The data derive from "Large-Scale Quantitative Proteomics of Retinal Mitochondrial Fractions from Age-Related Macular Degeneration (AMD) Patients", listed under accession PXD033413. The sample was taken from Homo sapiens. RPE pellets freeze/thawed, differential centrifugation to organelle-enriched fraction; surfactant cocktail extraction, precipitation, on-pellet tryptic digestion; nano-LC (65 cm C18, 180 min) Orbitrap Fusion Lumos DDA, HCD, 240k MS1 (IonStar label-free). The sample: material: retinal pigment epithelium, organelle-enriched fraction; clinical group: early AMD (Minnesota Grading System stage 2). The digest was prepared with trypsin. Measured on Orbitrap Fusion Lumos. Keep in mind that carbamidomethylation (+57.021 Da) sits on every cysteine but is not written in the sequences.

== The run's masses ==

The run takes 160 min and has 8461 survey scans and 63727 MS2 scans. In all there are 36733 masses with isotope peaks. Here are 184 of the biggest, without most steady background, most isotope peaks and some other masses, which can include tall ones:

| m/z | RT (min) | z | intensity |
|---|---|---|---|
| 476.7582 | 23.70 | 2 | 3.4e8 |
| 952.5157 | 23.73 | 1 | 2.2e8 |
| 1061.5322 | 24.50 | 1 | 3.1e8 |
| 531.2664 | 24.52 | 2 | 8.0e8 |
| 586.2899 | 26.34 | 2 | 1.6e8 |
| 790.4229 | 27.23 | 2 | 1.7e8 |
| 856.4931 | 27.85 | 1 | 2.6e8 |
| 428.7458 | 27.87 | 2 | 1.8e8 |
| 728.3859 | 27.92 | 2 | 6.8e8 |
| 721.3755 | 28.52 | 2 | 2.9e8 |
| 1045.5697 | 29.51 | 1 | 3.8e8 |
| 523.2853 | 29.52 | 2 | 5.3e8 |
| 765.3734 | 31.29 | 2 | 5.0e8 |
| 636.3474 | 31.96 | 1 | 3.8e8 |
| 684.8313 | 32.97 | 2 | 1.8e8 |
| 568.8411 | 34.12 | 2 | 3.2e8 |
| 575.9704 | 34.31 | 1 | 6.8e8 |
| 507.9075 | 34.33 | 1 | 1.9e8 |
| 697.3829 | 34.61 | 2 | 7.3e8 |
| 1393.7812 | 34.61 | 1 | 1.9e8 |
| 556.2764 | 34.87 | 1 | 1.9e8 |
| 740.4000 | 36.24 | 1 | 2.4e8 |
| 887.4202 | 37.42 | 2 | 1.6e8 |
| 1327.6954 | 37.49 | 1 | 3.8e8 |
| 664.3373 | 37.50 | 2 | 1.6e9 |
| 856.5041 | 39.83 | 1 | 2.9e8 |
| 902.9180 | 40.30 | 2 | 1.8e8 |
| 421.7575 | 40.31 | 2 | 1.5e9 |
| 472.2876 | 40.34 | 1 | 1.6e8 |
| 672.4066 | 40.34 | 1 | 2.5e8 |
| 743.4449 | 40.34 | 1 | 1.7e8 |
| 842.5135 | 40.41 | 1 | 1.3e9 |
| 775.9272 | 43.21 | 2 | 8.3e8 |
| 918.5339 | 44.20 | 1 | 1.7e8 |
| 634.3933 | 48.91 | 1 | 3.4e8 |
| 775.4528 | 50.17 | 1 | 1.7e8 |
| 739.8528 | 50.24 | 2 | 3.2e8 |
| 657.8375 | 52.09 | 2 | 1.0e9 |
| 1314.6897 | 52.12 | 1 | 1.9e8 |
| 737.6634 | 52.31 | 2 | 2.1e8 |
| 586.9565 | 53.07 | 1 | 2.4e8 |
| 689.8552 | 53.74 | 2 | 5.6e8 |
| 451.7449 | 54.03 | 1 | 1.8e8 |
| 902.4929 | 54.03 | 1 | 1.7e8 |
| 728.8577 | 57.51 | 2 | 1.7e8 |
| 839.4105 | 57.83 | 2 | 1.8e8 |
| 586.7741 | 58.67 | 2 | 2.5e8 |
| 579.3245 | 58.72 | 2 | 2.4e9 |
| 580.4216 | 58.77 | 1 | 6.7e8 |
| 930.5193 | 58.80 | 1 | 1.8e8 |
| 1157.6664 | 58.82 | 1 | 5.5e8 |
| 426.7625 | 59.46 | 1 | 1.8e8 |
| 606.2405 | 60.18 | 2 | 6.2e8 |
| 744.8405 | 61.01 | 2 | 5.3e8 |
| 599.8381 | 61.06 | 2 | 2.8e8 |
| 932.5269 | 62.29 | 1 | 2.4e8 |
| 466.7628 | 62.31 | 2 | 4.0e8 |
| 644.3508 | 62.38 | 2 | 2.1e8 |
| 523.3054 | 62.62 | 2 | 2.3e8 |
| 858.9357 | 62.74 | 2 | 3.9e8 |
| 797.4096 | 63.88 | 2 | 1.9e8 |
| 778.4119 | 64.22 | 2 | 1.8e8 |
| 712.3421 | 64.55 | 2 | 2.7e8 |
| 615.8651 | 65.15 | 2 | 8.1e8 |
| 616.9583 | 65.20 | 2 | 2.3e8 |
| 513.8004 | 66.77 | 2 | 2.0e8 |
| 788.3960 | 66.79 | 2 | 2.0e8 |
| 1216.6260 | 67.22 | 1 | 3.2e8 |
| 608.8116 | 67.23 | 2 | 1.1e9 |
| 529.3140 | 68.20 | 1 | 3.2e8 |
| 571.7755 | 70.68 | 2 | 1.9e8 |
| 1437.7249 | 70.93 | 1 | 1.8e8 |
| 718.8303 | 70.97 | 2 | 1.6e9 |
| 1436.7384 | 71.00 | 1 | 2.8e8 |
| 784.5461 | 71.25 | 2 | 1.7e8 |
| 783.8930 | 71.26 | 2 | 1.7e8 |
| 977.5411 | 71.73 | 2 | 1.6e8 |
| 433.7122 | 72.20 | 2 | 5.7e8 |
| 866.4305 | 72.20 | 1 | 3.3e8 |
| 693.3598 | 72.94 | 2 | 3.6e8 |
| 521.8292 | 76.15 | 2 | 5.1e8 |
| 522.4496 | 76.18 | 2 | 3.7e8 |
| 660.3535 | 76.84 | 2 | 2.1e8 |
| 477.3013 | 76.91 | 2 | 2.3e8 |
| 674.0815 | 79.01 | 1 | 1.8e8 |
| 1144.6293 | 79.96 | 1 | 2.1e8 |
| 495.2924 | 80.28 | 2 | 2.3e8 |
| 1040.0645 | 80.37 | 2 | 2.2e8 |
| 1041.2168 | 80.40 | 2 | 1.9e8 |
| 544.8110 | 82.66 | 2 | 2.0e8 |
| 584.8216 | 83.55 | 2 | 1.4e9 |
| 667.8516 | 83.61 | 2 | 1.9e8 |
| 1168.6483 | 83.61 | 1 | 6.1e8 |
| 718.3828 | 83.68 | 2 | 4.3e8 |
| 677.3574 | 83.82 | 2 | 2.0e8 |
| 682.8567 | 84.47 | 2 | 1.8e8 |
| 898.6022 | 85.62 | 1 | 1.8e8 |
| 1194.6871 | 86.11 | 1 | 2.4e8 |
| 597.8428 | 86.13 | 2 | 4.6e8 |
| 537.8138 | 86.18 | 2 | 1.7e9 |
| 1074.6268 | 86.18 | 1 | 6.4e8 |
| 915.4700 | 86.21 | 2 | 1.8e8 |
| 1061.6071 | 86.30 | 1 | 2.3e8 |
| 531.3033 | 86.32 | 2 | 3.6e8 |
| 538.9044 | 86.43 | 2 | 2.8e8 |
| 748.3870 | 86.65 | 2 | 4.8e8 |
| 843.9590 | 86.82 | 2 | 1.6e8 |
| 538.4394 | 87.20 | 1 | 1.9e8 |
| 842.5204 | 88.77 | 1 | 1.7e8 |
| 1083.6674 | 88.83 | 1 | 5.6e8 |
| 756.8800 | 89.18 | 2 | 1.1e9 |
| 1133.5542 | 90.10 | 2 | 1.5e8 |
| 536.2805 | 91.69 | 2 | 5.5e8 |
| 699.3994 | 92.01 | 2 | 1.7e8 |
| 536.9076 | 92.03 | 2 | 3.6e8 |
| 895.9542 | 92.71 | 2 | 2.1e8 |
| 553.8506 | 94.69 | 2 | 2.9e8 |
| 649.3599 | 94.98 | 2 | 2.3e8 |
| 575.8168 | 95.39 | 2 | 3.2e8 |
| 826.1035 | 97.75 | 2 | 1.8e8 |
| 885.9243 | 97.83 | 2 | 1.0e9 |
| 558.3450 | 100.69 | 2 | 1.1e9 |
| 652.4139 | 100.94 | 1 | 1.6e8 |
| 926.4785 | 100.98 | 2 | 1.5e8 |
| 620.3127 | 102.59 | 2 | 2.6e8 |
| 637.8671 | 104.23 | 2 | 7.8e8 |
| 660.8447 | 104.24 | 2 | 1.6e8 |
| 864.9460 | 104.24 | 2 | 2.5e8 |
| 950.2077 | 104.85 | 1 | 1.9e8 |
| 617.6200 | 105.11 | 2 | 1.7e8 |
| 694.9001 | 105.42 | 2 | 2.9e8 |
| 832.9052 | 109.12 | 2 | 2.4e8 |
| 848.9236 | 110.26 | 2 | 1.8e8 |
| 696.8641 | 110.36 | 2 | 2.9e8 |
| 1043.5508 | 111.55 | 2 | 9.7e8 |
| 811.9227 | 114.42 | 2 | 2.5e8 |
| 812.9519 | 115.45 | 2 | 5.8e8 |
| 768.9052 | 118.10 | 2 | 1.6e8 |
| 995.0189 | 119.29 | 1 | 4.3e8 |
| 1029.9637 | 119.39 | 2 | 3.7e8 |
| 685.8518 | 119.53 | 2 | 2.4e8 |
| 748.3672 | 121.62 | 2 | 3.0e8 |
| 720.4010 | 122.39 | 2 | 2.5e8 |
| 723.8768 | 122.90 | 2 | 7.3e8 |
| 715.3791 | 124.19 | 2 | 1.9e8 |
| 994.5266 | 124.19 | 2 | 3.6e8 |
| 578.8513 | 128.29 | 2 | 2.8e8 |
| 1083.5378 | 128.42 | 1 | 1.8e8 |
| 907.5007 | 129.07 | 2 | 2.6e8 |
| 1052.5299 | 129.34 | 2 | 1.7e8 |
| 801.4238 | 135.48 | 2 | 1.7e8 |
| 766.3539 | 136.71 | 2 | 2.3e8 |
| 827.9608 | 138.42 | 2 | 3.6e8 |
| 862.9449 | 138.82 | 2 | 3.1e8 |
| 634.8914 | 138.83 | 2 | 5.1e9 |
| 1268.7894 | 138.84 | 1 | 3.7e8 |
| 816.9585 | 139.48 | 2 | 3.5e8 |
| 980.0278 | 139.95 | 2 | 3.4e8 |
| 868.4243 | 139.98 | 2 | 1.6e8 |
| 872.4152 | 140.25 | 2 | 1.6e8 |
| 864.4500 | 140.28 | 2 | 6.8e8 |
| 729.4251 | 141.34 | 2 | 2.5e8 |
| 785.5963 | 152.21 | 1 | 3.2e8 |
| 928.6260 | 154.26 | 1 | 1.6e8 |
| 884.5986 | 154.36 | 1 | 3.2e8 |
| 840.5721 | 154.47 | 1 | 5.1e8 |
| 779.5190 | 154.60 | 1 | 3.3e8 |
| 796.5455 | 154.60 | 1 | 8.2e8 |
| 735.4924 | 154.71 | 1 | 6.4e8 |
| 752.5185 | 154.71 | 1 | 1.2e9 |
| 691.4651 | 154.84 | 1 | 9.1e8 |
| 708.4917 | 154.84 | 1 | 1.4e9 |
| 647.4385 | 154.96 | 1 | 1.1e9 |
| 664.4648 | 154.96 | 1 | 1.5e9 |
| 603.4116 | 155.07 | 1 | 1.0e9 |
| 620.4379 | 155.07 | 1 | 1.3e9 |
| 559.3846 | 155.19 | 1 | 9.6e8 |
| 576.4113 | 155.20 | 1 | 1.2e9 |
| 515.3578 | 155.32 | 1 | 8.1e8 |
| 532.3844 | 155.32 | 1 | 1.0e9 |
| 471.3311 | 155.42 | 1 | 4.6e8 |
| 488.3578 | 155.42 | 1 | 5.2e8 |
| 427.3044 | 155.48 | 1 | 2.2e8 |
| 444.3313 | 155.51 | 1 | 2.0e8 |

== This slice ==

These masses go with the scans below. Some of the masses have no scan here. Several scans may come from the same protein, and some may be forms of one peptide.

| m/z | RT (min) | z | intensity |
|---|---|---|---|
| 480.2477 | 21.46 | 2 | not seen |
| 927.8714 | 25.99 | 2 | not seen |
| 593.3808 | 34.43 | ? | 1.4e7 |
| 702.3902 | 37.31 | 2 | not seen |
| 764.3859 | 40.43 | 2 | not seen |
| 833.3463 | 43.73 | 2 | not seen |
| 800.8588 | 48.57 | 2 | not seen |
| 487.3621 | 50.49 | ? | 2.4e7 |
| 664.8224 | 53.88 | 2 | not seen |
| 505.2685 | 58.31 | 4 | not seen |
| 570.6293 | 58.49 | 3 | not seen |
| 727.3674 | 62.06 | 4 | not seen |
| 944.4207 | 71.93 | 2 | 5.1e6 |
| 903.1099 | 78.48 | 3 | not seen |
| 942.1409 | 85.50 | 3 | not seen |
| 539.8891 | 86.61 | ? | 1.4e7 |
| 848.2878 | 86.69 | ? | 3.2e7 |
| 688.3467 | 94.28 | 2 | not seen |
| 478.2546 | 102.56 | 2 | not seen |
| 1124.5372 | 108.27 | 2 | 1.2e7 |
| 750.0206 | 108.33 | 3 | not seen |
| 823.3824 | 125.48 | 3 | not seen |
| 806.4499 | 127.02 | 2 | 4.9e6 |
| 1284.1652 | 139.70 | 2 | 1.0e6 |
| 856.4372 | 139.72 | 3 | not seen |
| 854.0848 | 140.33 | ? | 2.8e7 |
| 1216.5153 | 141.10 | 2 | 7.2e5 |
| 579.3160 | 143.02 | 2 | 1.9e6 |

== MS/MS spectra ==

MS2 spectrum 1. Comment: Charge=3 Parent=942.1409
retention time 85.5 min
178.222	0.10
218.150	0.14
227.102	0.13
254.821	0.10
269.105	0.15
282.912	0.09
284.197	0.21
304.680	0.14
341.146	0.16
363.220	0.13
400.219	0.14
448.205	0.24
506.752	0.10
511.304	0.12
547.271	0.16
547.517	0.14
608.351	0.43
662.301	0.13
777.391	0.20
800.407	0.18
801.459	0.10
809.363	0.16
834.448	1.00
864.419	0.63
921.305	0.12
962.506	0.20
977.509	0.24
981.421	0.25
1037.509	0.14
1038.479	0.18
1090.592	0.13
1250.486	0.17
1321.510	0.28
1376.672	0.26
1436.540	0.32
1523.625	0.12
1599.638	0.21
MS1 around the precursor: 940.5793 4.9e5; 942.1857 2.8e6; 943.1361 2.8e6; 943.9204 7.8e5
Fragment assignments: no ion series assigned
Suggested sequence: not identified

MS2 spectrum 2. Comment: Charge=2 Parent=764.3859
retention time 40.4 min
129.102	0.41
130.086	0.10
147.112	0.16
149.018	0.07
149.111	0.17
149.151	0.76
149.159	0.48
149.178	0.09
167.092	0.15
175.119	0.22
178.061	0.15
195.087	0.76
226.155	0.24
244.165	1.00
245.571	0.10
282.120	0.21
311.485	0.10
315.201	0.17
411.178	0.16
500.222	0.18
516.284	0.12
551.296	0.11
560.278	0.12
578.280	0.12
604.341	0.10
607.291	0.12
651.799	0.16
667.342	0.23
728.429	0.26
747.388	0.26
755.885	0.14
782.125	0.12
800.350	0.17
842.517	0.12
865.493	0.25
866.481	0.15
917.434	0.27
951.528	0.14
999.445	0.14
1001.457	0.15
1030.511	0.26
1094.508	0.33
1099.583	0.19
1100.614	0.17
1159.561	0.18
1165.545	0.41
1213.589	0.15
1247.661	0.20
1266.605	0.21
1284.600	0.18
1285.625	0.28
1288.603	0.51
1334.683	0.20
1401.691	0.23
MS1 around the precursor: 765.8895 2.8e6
Fragment assignments: 147.112 (y(1)+ +K) | 244.165 (y(2)+ +P) | 315.201 (y(3)+ +A) | 728.429 (y(8)+) | 865.493 (y(9)+ +H) | 1099.583 (y(11)+ +SF) | 667.342 (y(13)++ +SF) | 195.087 (b(2)+ +GH) | 282.120 (b(3)+ +S) | 800.350 (b(7)+) | 999.445 (b(10)+ +GAA) | 500.222 (b(10)++) | 1213.589 (b(12)+ +LT) | 607.291 (b(12)++) | 1284.600 (b(13)+ +A) | 129.102 (y(1)-H2O+) | 130.086 (y(1)-NH3+) | 226.155 (y(2)-H2O+) | 411.178 (b(4)-H2O+) | 1094.508 (b(11)-H2O+) | 1266.605 (b(13)-H2O+) | 167.092 (a(2)+) | 755.885 (parent-NH3++)
Suggested sequence: GHSFSFHGAALTAPK, 0.99

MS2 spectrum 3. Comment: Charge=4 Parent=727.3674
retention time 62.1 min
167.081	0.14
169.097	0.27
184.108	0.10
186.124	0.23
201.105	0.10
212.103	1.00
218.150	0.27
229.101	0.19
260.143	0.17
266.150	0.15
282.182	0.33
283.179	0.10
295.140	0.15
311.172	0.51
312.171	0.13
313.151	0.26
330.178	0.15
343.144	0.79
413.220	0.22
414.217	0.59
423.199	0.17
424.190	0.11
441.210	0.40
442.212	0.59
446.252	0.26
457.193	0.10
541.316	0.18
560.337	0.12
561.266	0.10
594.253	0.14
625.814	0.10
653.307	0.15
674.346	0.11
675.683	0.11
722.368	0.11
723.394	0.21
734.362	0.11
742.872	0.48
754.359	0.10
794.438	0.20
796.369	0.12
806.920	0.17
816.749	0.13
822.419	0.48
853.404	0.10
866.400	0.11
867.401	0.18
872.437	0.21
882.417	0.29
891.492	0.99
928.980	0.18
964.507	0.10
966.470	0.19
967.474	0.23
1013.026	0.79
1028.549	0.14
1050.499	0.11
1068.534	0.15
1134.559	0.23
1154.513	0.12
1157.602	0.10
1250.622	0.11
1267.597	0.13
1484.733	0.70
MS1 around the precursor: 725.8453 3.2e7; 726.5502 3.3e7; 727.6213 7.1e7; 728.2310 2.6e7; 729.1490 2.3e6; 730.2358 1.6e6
Fragment assignments: 218.150 (y(2)+ +AK) | 560.337 (y(5)+ +TQI) | 723.394 (y(6)+ +Y) | 794.438 (y(7)+ +A) | 891.492 (y(8)+ +P) | 446.252 (y(8)++) | 1028.549 (y(9)+ +H) | 1157.602 (y(10)+ +E) | 1484.733 (y(13)+ +PTE) | 742.872 (y(13)++) | 806.920 (y(14)++ +K) | 872.437 (y(15)++ +M) | 928.980 (y(16)++ +I) | 964.507 (y(17)++ +A) | 1013.026 (y(18)++ +P) | 675.683 (y(18)+++) | 822.419 (y(22)+++) | 229.101 (b(2)+ +MP) | 343.144 (b(3)+ +N) | 442.212 (b(4)+ +V) | 653.307 (b(6)+ +PN) | 754.359 (b(7)+ +T) | 882.417 (b(8)+ +Q) | 1050.499 (b(10)+ +PA) | 734.362 (y(13)-NH3++) | 1068.534 (y(19)-NH3++) | 201.105 (a(2)+) | 414.217 (a(4)+) | 169.097 (int(PA)) | 184.108 (int(PN-CO)) | 212.103 (int(PN)) | 260.143 (int(MK)) | 282.182 (int(PAI)) | 295.140 (int(PNT-H2O)) | 311.172 (int(PNV)) | 313.151 (int(PNT)) | 413.220 (int(PAIM)) | 441.210 (int(PNTQ)) | 457.193 (int(PTEE)) | 541.316 (int(PAIMK)) | 561.266 (int(PAYTQ)) | 594.253 (int(PTEEH)) | 674.346 (int(PAYTQI))
Suggested sequence: MPNVPNTQPAIMKPTEEHPAYTQIAK, 0.99

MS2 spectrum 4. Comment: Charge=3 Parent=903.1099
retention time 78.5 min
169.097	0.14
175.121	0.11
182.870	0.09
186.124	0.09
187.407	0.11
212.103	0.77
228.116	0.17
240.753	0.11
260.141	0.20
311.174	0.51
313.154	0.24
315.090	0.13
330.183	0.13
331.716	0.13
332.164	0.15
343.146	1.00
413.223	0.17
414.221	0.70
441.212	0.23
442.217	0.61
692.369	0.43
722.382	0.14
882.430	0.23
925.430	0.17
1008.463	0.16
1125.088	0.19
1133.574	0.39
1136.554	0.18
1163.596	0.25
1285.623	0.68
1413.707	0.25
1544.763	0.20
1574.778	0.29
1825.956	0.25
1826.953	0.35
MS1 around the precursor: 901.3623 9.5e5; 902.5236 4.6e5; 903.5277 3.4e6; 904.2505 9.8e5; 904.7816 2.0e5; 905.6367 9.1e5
Compared with scan 3, this peptide measures about 199.13 Da lighter. The peaks in common include that scan's b(3)+, b(4)+ and b(8)+. Moved by the same mass: that scan's y(8)+ to 692.369 (y(6)+ here), y(13)+ to 1285.623 (y(11)+ here).
Fragment assignments: 692.369 (y(6)+) | 1285.623 (y(11)+) | 1413.707 (y(12)+ +K) | 1544.763 (y(13)+ +M) | 1825.956 (y(16)+ +PAI) | 1133.574 (y(20)++) | 343.146 (b(3)+ +MPN) | 442.217 (b(4)+ +V) | 882.430 (b(8)+) | 1163.596 (b(11)+ +PAI) | 414.221 (a(4)+) | 212.103 (int(PN)) | 311.174 (int(PNV)) | 313.154 (int(PNT)) | 332.164 (int(PAY)) | 413.223 (int(PAIM)) | 441.212 (int(PNTQ)) | 1826.953 (y(16)+ isotope)
Suggested sequence: MPNVPNTQPAIMKPTEEHPAYTQI, 0.90

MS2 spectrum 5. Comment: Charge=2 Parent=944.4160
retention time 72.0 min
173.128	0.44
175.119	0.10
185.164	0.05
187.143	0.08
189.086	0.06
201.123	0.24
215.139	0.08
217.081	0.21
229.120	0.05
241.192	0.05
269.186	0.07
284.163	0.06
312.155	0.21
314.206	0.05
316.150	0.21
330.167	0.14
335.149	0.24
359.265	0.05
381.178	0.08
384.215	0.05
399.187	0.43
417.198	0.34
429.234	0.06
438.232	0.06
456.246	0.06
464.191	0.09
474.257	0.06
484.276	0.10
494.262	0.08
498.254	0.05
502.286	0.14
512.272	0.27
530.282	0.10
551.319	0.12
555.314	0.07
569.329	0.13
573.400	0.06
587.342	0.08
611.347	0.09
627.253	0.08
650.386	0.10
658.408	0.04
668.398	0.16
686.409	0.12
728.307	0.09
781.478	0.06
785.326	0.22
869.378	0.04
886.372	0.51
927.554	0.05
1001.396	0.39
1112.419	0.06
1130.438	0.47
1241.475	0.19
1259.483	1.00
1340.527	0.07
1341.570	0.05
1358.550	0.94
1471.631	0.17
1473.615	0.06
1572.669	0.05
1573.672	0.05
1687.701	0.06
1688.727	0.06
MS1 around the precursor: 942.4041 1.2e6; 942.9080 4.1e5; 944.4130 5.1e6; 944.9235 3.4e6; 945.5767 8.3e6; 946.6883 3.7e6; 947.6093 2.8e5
Fragment assignments: 175.119 (y(1)+ +R) | 335.149 (y(2)+ +C) | 464.191 (y(3)+ +E) | 627.253 (y(4)+ +Y) | 728.307 (y(5)+ +T) | 785.326 (y(6)+ +G) | 886.372 (y(7)+ +T) | 1001.396 (y(8)+ +D) | 1130.438 (y(9)+ +E) | 1259.483 (y(10)+ +E) | 1358.550 (y(11)+ +V) | 1471.631 (y(12)+ +L) | 1572.669 (y(13)+ +T) | 1687.701 (y(14)+ +D) | 201.123 (b(2)+ +SI) | 316.150 (b(3)+ +D) | 417.198 (b(4)+ +T) | 530.282 (b(5)+ +L) | 1112.419 (y(9)-H2O+) | 1241.475 (y(10)-H2O+) | 1340.527 (y(11)-H2O+) | 399.187 (b(4)-H2O+) | 512.272 (b(5)-H2O+) | 173.128 (a(2)+) | 502.286 (a(5)+) | 187.143 (int(TL-CO)) | 189.086 (int(DT-CO)) | 215.139 (int(TL)) | 217.081 (int(DT)) | 312.155 (int(IDT-H2O)) | 314.206 (int(TLV)) | 330.167 (int(IDT)) | 429.234 (int(DTLV)) | 1573.672 (y(13)+ isotope)
Suggested sequence: SIDTLVEEDTGTYECR, 0.99

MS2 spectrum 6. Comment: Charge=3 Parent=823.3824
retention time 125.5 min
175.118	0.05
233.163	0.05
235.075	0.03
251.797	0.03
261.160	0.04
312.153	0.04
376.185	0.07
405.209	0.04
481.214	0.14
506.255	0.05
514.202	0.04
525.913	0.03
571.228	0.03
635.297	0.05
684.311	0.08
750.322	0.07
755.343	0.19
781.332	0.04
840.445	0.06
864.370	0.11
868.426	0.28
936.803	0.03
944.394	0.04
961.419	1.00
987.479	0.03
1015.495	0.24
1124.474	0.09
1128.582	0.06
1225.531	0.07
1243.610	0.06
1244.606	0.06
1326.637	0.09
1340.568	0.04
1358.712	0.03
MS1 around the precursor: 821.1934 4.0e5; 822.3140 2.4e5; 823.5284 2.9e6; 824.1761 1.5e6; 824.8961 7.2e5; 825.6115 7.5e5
Fragment assignments: 175.118 (y(1)+ +R) | 405.209 (y(3)+ +TE) | 506.255 (y(4)+ +T) | 635.297 (y(5)+ +E) | 750.322 (y(6)+ +D) | 864.370 (y(7)+ +N) | 961.419 (y(8)+ +P) | 481.214 (y(8)++) | 1124.474 (y(9)+ +Y) | 1225.531 (y(10)+ +T) | 1340.568 (y(11)+ +D) | 514.202 (b(4)+) | 571.228 (b(5)+ +G) | 684.311 (b(6)+ +L) | 755.343 (b(7)+ +A) | 868.426 (b(8)+ +I) | 1015.495 (b(9)+ +F) | 1128.582 (b(10)+ +L) | 1243.610 (b(11)+ +D) | 944.394 (y(8)-NH3+) | 1326.637 (b(12)-H2O+) | 233.163 (int(IF-CO)) | 261.160 (int(IF)) | 376.185 (int(FLD)) | 1244.606 (b(11)+ isotope)
Suggested sequence: DNFHGLAIFLDTYPNDETTER, 0.99

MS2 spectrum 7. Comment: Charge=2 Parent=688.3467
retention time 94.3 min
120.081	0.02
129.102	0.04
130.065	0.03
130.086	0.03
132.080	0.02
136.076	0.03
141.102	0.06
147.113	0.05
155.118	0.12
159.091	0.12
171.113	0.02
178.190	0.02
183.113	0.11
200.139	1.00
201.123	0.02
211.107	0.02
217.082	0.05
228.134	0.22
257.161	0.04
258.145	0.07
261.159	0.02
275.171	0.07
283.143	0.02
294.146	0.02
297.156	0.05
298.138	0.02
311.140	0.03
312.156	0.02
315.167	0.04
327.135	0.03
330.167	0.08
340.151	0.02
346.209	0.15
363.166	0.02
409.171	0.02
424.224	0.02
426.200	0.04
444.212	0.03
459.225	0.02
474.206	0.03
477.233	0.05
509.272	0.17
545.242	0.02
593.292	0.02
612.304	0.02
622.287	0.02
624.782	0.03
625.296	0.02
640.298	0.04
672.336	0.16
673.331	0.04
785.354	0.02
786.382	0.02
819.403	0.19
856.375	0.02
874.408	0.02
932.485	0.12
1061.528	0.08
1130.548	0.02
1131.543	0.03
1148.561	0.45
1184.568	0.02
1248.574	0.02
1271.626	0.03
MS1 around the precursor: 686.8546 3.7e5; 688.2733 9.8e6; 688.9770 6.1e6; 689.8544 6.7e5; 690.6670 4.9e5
Fragment assignments: 147.113 (y(1)+ +K) | 275.171 (y(2)+ +Q) | 346.209 (y(3)+ +A) | 509.272 (y(4)+ +Y) | 672.336 (y(5)+ +Y) | 819.403 (y(6)+ +F) | 932.485 (y(7)+ +L) | 1061.528 (y(8)+ +E) | 1148.561 (y(9)+ +S) | 228.134 (b(2)+ +NI) | 315.167 (b(3)+ +S) | 444.212 (b(4)+ +E) | 129.102 (y(1)-H2O+) | 130.086 (y(1)-NH3+) | 257.161 (y(2)-H2O+) | 258.145 (y(2)-NH3+) | 1130.548 (y(9)-H2O+) | 1131.543 (y(9)-NH3+) | 211.107 (b(2)-NH3+) | 297.156 (b(3)-H2O+) | 298.138 (b(3)-NH3+) | 426.200 (b(4)-H2O+) | 200.139 (a(2)+) | 183.113 (int(IS-H2O)) | 201.123 (int(IS)) | 217.082 (int(SE)) | 261.159 (int(LF)) | 283.143 (int(FY-CO)) | 311.140 (int(FY)) | 312.156 (int(ISE-H2O)) | 327.135 (int(YY)) | 330.167 (int(ISE)) | 363.166 (int(YAQ)) | 424.224 (int(LFY)) | 477.233 (int(SELF)) | 545.242 (int(FYYA)) | 120.081 (imm. F) | 136.076 (imm. Y)
Suggested sequence: NISELFYYAQK, 0.99

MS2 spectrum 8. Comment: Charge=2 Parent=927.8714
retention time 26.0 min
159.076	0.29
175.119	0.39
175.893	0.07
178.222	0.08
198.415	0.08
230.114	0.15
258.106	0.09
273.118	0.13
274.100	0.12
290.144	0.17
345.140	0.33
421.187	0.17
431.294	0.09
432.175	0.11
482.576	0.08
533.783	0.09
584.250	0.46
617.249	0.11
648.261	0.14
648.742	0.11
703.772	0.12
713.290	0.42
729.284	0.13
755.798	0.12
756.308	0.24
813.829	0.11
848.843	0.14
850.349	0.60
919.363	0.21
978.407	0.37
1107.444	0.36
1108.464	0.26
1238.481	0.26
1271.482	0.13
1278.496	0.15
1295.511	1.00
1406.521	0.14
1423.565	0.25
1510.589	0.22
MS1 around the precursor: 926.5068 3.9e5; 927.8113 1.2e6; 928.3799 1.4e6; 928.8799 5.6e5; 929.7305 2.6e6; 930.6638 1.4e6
Fragment assignments: 175.119 (y(1)+ +R) | 290.144 (y(2)+ +D) | 421.187 (y(3)+ +M) | 584.250 (y(4)+ +Y) | 713.290 (y(5)+ +E) | 850.349 (y(6)+ +H) | 978.407 (y(7)+ +Q) | 1107.444 (y(8)+ +E) | 1238.481 (y(9)+ +M) | 1295.511 (y(10)+ +G) | 648.261 (y(10)++) | 1423.565 (y(11)+ +Q) | 1510.589 (y(12)+ +S) | 755.798 (y(12)++) | 848.843 (y(14)++ +AD) | 159.076 (b(2)+ +SA) | 230.114 (b(3)+ +A) | 345.140 (b(4)+ +D) | 432.175 (b(5)+ +S) | 617.249 (b(7)+ +QG) | 1271.482 (b(12)+) | 273.118 (y(2)-NH3+) | 1278.496 (y(10)-NH3+) | 1406.521 (y(11)-NH3+) | 703.772 (y(11)-NH3++) | 919.363 (parent-NH3++) | 258.106 (int(EQ)) | 274.100 (int(ADS))
Suggested sequence: SAADSQGMEQHEYMDR, 0.99

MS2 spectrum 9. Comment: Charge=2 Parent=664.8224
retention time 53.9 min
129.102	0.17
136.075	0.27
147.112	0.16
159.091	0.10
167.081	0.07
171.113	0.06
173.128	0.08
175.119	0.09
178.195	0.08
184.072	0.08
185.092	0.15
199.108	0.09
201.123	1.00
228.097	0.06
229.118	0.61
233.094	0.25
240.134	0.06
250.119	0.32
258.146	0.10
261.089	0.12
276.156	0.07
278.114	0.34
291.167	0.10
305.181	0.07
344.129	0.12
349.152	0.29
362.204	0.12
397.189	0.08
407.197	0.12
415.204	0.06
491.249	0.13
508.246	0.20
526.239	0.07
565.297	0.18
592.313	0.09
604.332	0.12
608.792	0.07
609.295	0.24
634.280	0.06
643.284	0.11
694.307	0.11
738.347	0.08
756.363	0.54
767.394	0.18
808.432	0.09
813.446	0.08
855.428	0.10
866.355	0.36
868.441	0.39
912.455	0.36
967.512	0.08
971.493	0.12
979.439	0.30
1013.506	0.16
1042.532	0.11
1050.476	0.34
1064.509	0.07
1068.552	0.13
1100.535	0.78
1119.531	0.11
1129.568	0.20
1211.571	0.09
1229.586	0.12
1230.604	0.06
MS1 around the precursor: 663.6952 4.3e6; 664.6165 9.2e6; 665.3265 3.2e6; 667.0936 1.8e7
Fragment assignments: 147.112 (y(1)+ +K) | 291.167 (y(3)+ +SG) | 362.204 (y(4)+ +A) | 491.249 (y(5)+ +E) | 604.332 (y(6)+ +I) | 767.394 (y(7)+ +Y) | 868.441 (y(8)+ +T) | 967.512 (y(9)+ +V) | 1068.552 (y(10)+ +T) | 261.089 (b(2)+ +EM) | 129.102 (y(1)-H2O+) | 344.129 (b(3)-H2O+) | 233.094 (a(2)+) | 136.075 (imm. Y)
Suggested sequence: EMTVTYIEASGK, 0.99

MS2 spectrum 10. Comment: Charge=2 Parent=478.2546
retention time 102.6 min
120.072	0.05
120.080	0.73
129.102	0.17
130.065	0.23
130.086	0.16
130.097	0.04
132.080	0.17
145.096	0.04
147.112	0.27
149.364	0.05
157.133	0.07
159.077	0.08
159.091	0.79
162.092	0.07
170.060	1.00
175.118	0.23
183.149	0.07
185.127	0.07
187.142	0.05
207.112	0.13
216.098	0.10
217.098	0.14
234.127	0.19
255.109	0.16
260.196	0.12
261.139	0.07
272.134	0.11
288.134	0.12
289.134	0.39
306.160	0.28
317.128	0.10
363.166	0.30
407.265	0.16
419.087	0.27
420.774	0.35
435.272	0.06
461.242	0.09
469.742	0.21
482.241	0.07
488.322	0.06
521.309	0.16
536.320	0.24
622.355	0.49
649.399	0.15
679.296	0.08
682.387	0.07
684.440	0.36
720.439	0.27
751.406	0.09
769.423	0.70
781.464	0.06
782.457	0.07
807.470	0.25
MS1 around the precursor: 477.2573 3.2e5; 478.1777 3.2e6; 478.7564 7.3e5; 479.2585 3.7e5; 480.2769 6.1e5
Fragment assignments: 147.112 (y(1)+ +K) | 260.196 (y(2)+ +L) | 407.265 (y(3)+ +F) | 521.309 (y(4)+ +N) | 622.355 (y(5)+ +T) | 769.423 (y(6)+ +F) | 129.102 (y(1)-H2O+) | 130.086 (y(1)-NH3+) | 751.406 (y(6)-H2O+) | 306.160 (a(2)+) | 469.742 (parent-NH3++) | 363.166 (int(FTN)) | 120.080 (imm. F) | 159.091 (imm. W)
Suggested sequence: WFTNFLK, 0.99

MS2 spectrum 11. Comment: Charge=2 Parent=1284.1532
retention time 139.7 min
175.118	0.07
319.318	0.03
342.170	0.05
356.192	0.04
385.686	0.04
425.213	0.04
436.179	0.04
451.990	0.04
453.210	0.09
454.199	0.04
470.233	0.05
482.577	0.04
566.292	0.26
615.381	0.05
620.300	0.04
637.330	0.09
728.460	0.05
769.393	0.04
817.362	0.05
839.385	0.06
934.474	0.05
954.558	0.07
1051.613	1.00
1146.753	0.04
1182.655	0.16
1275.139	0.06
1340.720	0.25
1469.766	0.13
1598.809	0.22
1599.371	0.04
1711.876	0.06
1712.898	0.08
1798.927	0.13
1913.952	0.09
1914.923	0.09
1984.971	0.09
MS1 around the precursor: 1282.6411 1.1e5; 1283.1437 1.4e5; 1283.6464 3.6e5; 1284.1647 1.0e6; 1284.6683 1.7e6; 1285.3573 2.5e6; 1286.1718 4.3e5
Fragment assignments: 175.118 (y(1)+ +R) | 615.381 (y(5)+) | 728.460 (y(6)+ +L) | 954.558 (y(8)+ +PE) | 1051.613 (y(9)+ +P) | 1182.655 (y(10)+ +M) | 1340.720 (y(12)+ +GT) | 1469.766 (y(13)+ +E) | 1598.809 (y(14)+ +E) | 1711.876 (y(15)+ +I) | 1798.927 (y(16)+ +S) | 1913.952 (y(17)+ +D) | 1984.971 (y(18)+ +A) | 356.192 (b(3)+ +QLN) | 470.233 (b(4)+ +N) | 769.393 (b(7)+ +LAD) | 453.210 (b(4)-NH3+) | 566.292 (b(5)-NH3+) | 637.330 (b(6)-NH3+) | 839.385 (b(8)-NH3+) | 1275.139 (parent-H2O++)
Suggested sequence: QLNNLADSIEEGTMPPELVEVIR, 0.99

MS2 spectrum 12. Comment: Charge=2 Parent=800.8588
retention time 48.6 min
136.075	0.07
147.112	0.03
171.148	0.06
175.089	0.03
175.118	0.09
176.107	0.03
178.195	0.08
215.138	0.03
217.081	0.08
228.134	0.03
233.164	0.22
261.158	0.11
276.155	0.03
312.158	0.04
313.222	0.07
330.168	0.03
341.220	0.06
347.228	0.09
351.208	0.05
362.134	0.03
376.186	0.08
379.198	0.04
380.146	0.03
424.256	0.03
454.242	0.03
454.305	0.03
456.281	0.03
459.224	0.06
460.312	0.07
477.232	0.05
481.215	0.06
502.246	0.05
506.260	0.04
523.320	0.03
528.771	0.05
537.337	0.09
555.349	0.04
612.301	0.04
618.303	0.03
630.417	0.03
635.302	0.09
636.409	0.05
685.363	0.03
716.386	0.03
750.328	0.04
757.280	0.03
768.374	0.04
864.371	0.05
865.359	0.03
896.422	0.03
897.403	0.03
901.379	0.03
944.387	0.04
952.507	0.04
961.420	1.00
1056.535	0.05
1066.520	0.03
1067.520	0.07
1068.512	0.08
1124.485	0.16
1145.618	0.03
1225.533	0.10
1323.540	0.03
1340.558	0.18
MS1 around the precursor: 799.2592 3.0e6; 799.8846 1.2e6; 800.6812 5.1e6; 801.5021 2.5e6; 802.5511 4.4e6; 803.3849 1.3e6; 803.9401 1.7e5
Relative to scan 6, this peptide measures about 867.42 Da lighter. Shared peaks include scan 6's y(5)+, y(6)+, y(7)+, y(8)+, y(8)++, y(9)+, y(10)+ and y(11)+. Shifted by that mass: that scan's b(10)+ to 261.158 (b(2)+ here), b(11)+ to 376.186 (b(3)+ here).
Fragment assignments: 175.118 (y(1)+ +R) | 506.260 (y(4)+ +TTE) | 635.302 (y(5)+ +E) | 750.328 (y(6)+ +D) | 864.371 (y(7)+ +N) | 961.420 (y(8)+ +P) | 481.215 (y(8)++) | 1124.485 (y(9)+ +Y) | 1225.533 (y(10)+ +T) | 1340.558 (y(11)+ +D) | 261.158 (b(2)+ +FL) | 376.186 (b(3)+ +D) | 477.232 (b(4)+ +T) | 944.387 (y(8)-NH3+) | 1323.540 (y(11)-NH3+) | 459.224 (b(4)-H2O+) | 233.164 (a(2)+) | 217.081 (int(DT)) | 330.168 (int(LDT)) | 362.134 (int(DTY-H2O)) | 380.146 (int(DTY)) | 136.075 (imm. Y)
Suggested sequence: FLDTYPNDETTER, 0.99

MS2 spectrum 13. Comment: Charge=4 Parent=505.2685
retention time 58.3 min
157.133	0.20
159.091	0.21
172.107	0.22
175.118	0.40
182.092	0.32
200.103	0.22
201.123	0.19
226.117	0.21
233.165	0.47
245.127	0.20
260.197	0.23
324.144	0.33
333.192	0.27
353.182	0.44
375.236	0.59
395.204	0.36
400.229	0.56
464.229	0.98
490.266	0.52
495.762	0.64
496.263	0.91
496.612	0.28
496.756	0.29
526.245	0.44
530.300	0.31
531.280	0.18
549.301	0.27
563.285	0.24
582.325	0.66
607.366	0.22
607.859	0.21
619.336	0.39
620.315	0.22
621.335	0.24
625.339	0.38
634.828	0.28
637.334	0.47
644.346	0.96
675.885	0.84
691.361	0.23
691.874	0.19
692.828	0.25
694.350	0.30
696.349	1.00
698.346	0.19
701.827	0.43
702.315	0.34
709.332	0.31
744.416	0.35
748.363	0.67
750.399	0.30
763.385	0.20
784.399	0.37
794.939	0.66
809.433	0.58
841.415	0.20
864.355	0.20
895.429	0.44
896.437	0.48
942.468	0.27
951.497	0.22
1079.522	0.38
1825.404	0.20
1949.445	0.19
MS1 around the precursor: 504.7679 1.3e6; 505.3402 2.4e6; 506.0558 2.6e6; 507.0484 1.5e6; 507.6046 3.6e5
Fragment assignments: 175.118 (y(1)+ +R) | 375.236 (y(3)+ +LS) | 490.266 (y(4)+ +D) | 637.334 (y(5)+ +F) | 675.885 (y(11)++) | 744.416 (y(12)++ +H) | 496.612 (y(12)+++) | 794.939 (y(13)++ +T) | 530.300 (y(13)+++) | 582.325 (y(15)+++ +GV) | 625.339 (y(16)+++ +E) | 644.346 (y(17)+++ +G) | 634.828 (b(12)++) | 245.127 (y(2)-NH3+) | 395.204 (int(GVTH))
Suggested sequence: SGEGVTHHRPPLLFDLSR, 0.99

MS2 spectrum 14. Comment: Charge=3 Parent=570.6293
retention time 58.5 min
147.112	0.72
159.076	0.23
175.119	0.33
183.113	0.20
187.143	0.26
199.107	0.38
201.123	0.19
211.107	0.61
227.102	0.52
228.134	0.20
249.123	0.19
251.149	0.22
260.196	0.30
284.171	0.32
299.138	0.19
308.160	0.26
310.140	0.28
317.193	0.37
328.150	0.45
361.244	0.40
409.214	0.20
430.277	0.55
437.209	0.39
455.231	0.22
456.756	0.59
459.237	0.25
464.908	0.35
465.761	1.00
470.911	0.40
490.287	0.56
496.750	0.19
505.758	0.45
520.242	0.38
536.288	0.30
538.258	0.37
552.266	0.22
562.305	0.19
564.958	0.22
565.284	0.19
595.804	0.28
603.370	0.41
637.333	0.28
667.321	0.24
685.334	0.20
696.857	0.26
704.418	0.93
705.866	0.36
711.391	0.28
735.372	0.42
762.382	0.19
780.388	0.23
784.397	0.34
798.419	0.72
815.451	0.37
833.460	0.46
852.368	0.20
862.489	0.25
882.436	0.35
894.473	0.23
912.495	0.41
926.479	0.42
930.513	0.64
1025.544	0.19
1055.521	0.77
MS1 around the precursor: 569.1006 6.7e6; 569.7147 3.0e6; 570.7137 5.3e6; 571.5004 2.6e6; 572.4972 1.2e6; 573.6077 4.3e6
Fragment assignments: 175.119 (y(1)+ +R) | 317.193 (y(3)+ +AA) | 430.277 (y(4)+ +L) | 284.171 (y(5)++ +H) | 711.391 (y(7)+ +GS) | 798.419 (y(8)+ +S) | 926.479 (y(9)+ +Q) | 1025.544 (y(10)+ +V) | 637.333 (y(12)++ +TF) | 705.866 (y(13)++ +H) | 470.911 (y(13)+++) | 437.209 (b(4)+) | 538.258 (b(5)+ +T) | 685.334 (b(6)+ +F) | 784.397 (b(7)+ +V) | 455.231 (y(9)-NH3++) | 696.857 (y(13)-H2O++) | 520.242 (b(5)-H2O+) | 667.321 (b(6)-H2O+) | 159.076 (a(2)+) | 564.958 (parent-NH3+++)
Suggested sequence: N(+0.98)AIHTFVQSGSHLAAR, 0.98

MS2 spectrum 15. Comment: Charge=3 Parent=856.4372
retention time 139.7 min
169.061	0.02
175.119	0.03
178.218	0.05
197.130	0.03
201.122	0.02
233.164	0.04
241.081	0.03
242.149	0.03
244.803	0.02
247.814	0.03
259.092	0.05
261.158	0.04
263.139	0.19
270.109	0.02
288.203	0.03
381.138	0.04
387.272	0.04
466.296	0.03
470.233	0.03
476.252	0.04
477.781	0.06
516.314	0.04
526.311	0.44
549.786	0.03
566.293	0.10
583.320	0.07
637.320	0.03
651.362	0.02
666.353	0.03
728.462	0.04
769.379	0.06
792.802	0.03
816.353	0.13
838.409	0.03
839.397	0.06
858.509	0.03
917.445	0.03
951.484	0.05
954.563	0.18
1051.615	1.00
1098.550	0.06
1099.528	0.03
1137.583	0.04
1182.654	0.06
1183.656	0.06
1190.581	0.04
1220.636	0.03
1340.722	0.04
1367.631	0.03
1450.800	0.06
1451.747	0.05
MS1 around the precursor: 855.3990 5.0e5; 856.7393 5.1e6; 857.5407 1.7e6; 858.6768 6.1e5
The same neutral mass as scan 11, at another charge and at about the same time. The peaks in common include that scan's b(4)+, b(7)+, y(1)+, y(6)+, y(8)+, y(9)+, y(10)+ and y(12)+.
Fragment assignments: 175.119 (y(1)+ +R) | 288.203 (y(2)+ +I) | 387.272 (y(3)+ +V) | 516.314 (y(4)+ +E) | 728.462 (y(6)+ +LV) | 954.563 (y(8)+ +PE) | 477.781 (y(8)++) | 1051.615 (y(9)+ +P) | 526.311 (y(9)++) | 1182.654 (y(10)+ +M) | 1340.722 (y(12)+ +GT) | 242.149 (b(2)+ +QL) | 470.233 (b(4)+ +NN) | 583.320 (b(5)+ +L) | 769.379 (b(7)+ +AD) | 1098.550 (b(10)+ +SIE) | 1451.747 (y(13)-H2O+) | 566.293 (b(5)-NH3+) | 838.409 (b(8)-H2O+) | 839.397 (b(8)-NH3+) | 951.484 (b(9)-H2O+) | 1367.631 (b(13)-H2O+) | 201.122 (int(SI)) | 241.081 (int(EE-H2O)) | 259.092 (int(EE)) | 1183.656 (y(10)+ isotope)
Suggested sequence: QLNNLADSIEEGTMPPELVEVIR, 0.99

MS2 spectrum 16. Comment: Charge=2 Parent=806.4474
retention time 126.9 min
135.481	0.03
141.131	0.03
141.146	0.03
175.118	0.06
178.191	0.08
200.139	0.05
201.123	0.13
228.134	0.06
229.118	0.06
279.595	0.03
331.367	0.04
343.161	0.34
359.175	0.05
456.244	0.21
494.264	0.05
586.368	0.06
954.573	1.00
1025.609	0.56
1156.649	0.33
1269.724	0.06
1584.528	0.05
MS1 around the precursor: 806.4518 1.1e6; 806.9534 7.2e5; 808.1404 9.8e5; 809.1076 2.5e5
Fragment assignments: 175.118 (y(1)+ +R) | 586.368 (y(5)+) | 954.573 (y(9)+) | 1025.609 (y(10)+ +A) | 1156.649 (y(11)+ +M) | 1269.724 (y(12)+ +L) | 229.118 (b(2)+ +DL) | 343.161 (b(3)+ +N) | 456.244 (b(4)+ +L) | 201.123 (a(2)+) | 200.139 (int(LN-CO)) | 228.134 (int(LN)) | 359.175 (int(NLM))
Suggested sequence: DLNLMAPGLTIQAVR, 0.99

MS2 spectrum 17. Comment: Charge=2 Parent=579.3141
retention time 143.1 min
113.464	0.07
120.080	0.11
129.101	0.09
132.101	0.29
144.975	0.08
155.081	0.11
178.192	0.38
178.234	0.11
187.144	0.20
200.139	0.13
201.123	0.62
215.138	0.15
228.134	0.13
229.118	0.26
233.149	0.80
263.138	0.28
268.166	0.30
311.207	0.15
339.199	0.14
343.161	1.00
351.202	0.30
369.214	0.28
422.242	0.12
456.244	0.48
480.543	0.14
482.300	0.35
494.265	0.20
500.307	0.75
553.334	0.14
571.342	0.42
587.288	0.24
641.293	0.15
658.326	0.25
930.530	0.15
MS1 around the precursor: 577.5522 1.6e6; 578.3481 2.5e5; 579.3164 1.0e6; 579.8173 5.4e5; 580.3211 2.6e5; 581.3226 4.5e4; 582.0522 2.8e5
Relative to scan 16, this peptide measures about 454.27 Da lighter. The peaks in common include that scan's b(2)+, b(3)+ and b(4)+. Shifted by that mass: that scan's y(5)+ to 132.101 (y(1)+ here), y(9)+ to 500.307 (y(5)+ here), y(10)+ to 571.342 (y(6)+ here).
Fragment assignments: 132.101 (y(1)+ +I) | 233.149 (y(2)+ +T) | 500.307 (y(5)+ +PGL) | 571.342 (y(6)+ +A) | 229.118 (b(2)+ +DL) | 343.161 (b(3)+ +N) | 456.244 (b(4)+ +L) | 587.288 (b(5)+ +M) | 658.326 (b(6)+ +A) | 215.138 (y(2)-H2O+) | 482.300 (y(5)-H2O+) | 553.334 (y(6)-H2O+) | 641.293 (b(6)-NH3+) | 201.123 (a(2)+) | 155.081 (int(PG)) | 200.139 (int(LN-CO)) | 228.134 (int(LN)) | 268.166 (int(PGL)) | 369.214 (int(PGLT))
Suggested sequence: DLNLMAPGLTI, 0.99

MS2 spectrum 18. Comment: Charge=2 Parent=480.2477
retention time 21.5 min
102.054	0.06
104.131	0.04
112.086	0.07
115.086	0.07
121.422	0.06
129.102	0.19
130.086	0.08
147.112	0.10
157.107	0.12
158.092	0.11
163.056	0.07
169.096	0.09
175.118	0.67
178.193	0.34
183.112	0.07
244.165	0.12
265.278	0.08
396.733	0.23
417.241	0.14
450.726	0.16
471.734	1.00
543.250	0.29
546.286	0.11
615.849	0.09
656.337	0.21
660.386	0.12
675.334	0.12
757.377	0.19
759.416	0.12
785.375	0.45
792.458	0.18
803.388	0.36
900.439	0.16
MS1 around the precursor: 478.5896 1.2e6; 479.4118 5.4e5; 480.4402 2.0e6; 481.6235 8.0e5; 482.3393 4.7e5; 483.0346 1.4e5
Fragment assignments: 175.118 (y(1)+ +R) | 417.241 (y(3)+ +LE) | 546.286 (y(4)+ +E) | 675.334 (y(5)+ +E) | 803.388 (y(6)+ +Q) | 543.250 (b(4)+) | 656.337 (b(5)+ +L) | 785.375 (b(6)+ +E) | 157.107 (y(1)-H2O+) | 158.092 (y(1)-NH3+) | 757.377 (a(6)+) | 471.734 (parent-NH3++) | 102.054 (imm. E) | 112.086 (imm. R-NH3)
Suggested sequence: RQEELER, 0.90; or RQEEIER, 0.05

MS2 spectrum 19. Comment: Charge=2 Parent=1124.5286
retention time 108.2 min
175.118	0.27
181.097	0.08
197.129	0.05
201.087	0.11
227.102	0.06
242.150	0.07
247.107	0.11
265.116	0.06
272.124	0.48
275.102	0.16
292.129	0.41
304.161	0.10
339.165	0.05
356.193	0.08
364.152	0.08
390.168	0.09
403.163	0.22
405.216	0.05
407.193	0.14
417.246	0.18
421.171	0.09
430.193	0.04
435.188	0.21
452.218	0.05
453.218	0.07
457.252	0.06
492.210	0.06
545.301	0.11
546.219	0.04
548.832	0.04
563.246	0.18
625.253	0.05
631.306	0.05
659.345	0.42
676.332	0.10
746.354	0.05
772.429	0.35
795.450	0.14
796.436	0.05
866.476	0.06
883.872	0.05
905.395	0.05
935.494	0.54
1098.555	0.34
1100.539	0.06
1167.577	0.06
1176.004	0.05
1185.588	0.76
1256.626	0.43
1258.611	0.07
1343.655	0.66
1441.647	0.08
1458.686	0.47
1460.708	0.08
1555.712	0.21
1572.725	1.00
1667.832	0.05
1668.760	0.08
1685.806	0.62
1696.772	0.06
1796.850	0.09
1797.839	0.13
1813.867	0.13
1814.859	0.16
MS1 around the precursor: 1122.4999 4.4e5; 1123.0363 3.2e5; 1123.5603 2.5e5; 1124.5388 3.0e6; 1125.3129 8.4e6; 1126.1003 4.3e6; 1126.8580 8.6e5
Fragment assignments: 175.118 (y(1)+ +R) | 304.161 (y(2)+ +E) | 417.246 (y(3)+ +L) | 545.301 (y(4)+ +Q) | 659.345 (y(5)+ +N) | 772.429 (y(6)+ +L) | 935.494 (y(7)+ +Y) | 1098.555 (y(8)+ +Y) | 1185.588 (y(9)+ +S) | 1256.626 (y(10)+ +A) | 1343.655 (y(11)+ +S) | 1458.686 (y(12)+ +D) | 1572.725 (y(13)+ +N) | 1685.806 (y(14)+ +L) | 1813.867 (y(15)+ +Q) | 272.124 (b(3)+ +AAE) | 435.188 (b(4)+ +Y) | 563.246 (b(5)+ +Q) | 676.332 (b(6)+ +L) | 905.395 (b(8)+ +ND) | 1167.577 (y(9)-H2O+) | 1441.647 (y(12)-NH3+) | 1555.712 (y(13)-NH3+) | 1796.850 (y(15)-NH3+) | 546.219 (b(5)-NH3+) | 407.193 (a(4)+) | 201.087 (int(AE)) | 242.150 (int(QL)) | 292.129 (int(YQ)) | 356.193 (int(QLN)) | 364.152 (int(AEY)) | 403.163 (int(EYQ-H2O)) | 421.171 (int(EYQ)) | 430.193 (int(LNDS)) | 492.210 (int(AEYQ)) | 1797.839 (y(15)-NH3+ isotope) | 1814.859 (y(15)+ isotope)
Suggested sequence: AAEYQLNDSASYYLNQLER, 0.99

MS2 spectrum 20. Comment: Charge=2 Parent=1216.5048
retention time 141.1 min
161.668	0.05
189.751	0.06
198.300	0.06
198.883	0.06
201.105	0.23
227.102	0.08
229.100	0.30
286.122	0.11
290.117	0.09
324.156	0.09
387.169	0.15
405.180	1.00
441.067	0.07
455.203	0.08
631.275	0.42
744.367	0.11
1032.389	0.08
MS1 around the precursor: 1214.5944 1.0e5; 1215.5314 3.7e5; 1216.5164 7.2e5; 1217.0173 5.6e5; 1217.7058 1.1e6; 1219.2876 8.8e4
Fragment assignments: 405.180 (y(4)+) | 631.275 (y(6)+ +PE) | 744.367 (y(7)+ +L) | 1032.389 (b(9)+) | 290.117 (y(3)-H2O+) | 387.169 (y(4)-H2O+) | 201.105 (int(PM-CO)) | 227.102 (int(PE)) | 229.100 (int(PM)) | 286.122 (int(PMG)) | 324.156 (int(PEP))
Suggested sequence: VDSDDQWGEYSCVFLPEPMGT, 0.60

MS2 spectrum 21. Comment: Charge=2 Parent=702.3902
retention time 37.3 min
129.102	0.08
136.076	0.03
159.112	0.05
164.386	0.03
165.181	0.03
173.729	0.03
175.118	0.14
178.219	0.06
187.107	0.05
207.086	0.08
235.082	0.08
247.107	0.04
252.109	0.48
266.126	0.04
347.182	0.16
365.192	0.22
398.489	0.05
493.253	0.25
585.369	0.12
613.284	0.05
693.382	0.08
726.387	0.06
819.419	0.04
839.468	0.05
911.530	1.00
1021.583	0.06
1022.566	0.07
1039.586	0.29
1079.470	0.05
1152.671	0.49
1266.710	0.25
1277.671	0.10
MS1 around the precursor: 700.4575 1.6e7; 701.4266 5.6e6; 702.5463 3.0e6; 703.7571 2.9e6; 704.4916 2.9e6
Fragment assignments: 175.118 (y(1)+ +R) | 585.369 (y(5)+) | 911.530 (y(8)+ +PTQ) | 1039.586 (y(9)+ +Q) | 1152.671 (y(10)+ +L) | 1266.710 (y(11)+ +N) | 252.109 (b(2)+ +HN) | 365.192 (b(3)+ +L) | 493.253 (b(4)+ +Q) | 1021.583 (y(9)-H2O+) | 1022.566 (y(9)-NH3+) | 235.082 (b(2)-NH3+) | 347.182 (b(3)-H2O+) | 693.382 (parent-H2O++)
Suggested sequence: HNLQPTQPSLIR, 0.99

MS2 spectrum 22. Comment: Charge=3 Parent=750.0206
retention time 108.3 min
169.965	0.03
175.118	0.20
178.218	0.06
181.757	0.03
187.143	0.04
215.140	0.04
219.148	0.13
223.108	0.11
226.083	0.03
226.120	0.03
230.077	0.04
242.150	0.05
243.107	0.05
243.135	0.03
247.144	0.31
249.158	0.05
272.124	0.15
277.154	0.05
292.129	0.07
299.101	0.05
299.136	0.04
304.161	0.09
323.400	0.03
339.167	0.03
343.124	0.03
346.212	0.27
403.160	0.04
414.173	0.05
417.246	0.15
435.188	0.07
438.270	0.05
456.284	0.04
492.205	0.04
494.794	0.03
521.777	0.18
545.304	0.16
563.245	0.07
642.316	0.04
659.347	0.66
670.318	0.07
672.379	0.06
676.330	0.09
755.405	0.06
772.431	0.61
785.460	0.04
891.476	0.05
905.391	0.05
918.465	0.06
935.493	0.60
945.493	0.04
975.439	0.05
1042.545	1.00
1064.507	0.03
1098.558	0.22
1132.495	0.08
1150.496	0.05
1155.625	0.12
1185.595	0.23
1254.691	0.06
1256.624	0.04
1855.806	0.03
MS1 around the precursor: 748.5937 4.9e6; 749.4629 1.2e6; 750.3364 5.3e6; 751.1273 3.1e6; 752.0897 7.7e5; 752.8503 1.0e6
The same neutral mass as scan 19, at another charge and at about the same time. Recurring here: that scan's y(3)+, y(4)+, y(5)+, y(6)+, y(7)+, y(8)+, y(9)+ and y(10)+.
Fragment assignments: 175.118 (y(1)+ +R) | 304.161 (y(2)+ +E) | 417.246 (y(3)+ +L) | 545.304 (y(4)+ +Q) | 659.347 (y(5)+ +N) | 772.431 (y(6)+ +L) | 935.493 (y(7)+ +Y) | 1098.558 (y(8)+ +Y) | 1185.595 (y(9)+ +S) | 1256.624 (y(10)+ +A) | 272.124 (b(3)+ +AAE) | 435.188 (b(4)+ +Y) | 563.245 (b(5)+ +Q) | 676.330 (b(6)+ +L) | 905.391 (b(8)+ +ND) | 1150.496 (b(11)+ +SAS) | 642.316 (y(5)-NH3+) | 755.405 (y(6)-NH3+) | 918.465 (y(7)-NH3+) | 1132.495 (b(11)-H2O+) | 215.140 (int(LE-CO)) | 230.077 (int(ND)) | 242.150 (int(QL)) | 243.107 (int(NQ)) | 243.135 (int(LE)) | 249.158 (int(YL-CO)) | 277.154 (int(YL)) | 292.129 (int(YQ)) | 492.205 (int(AEYQ))
Suggested sequence: AAEYQLNDSASYYLNQLER, 0.99

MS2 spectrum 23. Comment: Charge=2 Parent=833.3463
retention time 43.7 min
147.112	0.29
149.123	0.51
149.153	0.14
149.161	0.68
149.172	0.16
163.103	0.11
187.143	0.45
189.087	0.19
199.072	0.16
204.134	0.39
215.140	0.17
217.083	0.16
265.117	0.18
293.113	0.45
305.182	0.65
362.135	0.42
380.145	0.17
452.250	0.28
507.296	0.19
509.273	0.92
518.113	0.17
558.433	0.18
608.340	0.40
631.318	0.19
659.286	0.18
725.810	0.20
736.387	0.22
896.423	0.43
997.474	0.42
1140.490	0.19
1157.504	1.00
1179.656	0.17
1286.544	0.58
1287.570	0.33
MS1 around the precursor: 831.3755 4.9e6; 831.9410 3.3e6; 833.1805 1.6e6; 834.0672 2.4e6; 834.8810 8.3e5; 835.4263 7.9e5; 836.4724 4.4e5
Fragment assignments: 147.112 (y(1)+ +K) | 204.134 (y(2)+ +G) | 305.182 (y(3)+ +T) | 452.250 (y(4)+ +F) | 509.273 (y(5)+ +G) | 608.340 (y(6)+ +V) | 736.387 (y(7)+ +Q) | 896.423 (y(8)+ +C) | 997.474 (y(9)+ +T) | 1157.504 (y(10)+ +C) | 1286.544 (y(11)+ +E) | 217.083 (b(2)+ +DT) | 380.145 (b(3)+ +Y) | 1140.490 (y(10)-NH3+) | 199.072 (b(2)-H2O+) | 362.135 (b(3)-H2O+) | 189.087 (a(2)+) | 265.117 (int(TY)) | 293.113 (int(YE))
Suggested sequence: DTYECTCQVGFTGK, 0.99

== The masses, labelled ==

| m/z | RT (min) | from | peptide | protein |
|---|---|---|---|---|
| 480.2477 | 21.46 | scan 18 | RQEELER | SCAMP1 (or a close relative) |
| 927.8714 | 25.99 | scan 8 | SAADSQGMEQHEYMDR | LAMTOR1 |
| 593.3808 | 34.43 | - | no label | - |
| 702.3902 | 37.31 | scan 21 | HNLQPTQPSLIR | MRPL39 |
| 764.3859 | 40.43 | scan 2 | GHSFSFHGAALTAPK | H6PD |
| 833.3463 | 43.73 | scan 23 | DTYECTCQVGFTGK | NOTCH2 (or a close relative) |
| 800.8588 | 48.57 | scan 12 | FLDTYPNDETTER | LMAN2 |
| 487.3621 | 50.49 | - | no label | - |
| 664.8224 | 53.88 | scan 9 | EMTVTYIEASGK | ACP5 |
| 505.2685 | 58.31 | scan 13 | SGEGVTHHRPPLLFDLSR | ARSD |
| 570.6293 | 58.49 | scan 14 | N(+0.98)AIHTFVQSGSHLAAR | CAT |
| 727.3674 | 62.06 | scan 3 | MPNVPNTQPAIMKPTEEHPAYTQIAK | SCAMP1 |
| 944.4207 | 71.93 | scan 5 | SIDTLVEEDTGTYECR | BSG |
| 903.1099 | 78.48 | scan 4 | MPNVPNTQPAIMKPTEEHPAYTQI | SCAMP1 |
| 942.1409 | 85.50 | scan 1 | no label | - |
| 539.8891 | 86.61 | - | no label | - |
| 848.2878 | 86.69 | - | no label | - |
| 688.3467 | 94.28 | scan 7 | NISELFYYAQK | RHOT1 (or a close relative) |
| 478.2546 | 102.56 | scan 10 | WFTNFLK | MTARC2 |
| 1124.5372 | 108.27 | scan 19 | AAEYQLNDSASYYLNQLER | GNAT2 |
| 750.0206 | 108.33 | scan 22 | AAEYQLNDSASYYLNQLER | GNAT2 |
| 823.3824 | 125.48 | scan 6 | DNFHGLAIFLDTYPNDETTER | LMAN2 |
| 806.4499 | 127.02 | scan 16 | DLNLMAPGLTIQAVR | ERLIN1 |
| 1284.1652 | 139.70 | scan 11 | QLNNLADSIEEGTMPPELVEVIR | GNAT2 |
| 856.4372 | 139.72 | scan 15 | QLNNLADSIEEGTMPPELVEVIR | GNAT2 |
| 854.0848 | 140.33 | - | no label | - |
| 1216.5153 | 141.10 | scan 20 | VDSDDQWGEYSCVFLPEPMGT (uncertain) | BSG, if the peptide is right |
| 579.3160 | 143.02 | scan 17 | DLNLMAPGLTI | ERLIN1 |

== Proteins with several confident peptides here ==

- Scans 3, 4 and 18: 3 peptides of Secretory carrier-associated membrane protein 1 (SCAMP1, O15126). These scans cover residues 53-78 and 90-96 of its 338 residues. 1 of the peptides could also come from a close relative.
- Scans 6 and 12: 2 peptides of Vesicular integral-membrane protein VIP36 (LMAN2, Q12907). These scans cover residues 152-172 of its 356 residues.
- Scans 11, 15, 19 and 22: 2 peptides of Guanine nucleotide-binding protein G(t) subunit alpha-2 (GNAT2, P19087). These scans cover residues 106-128 and 143-161 of its 354 residues.
- Scans 16 and 17: 2 peptides of Erlin-1 (ERLIN1, O75477). These scans cover residues 157-171 of its 348 residues.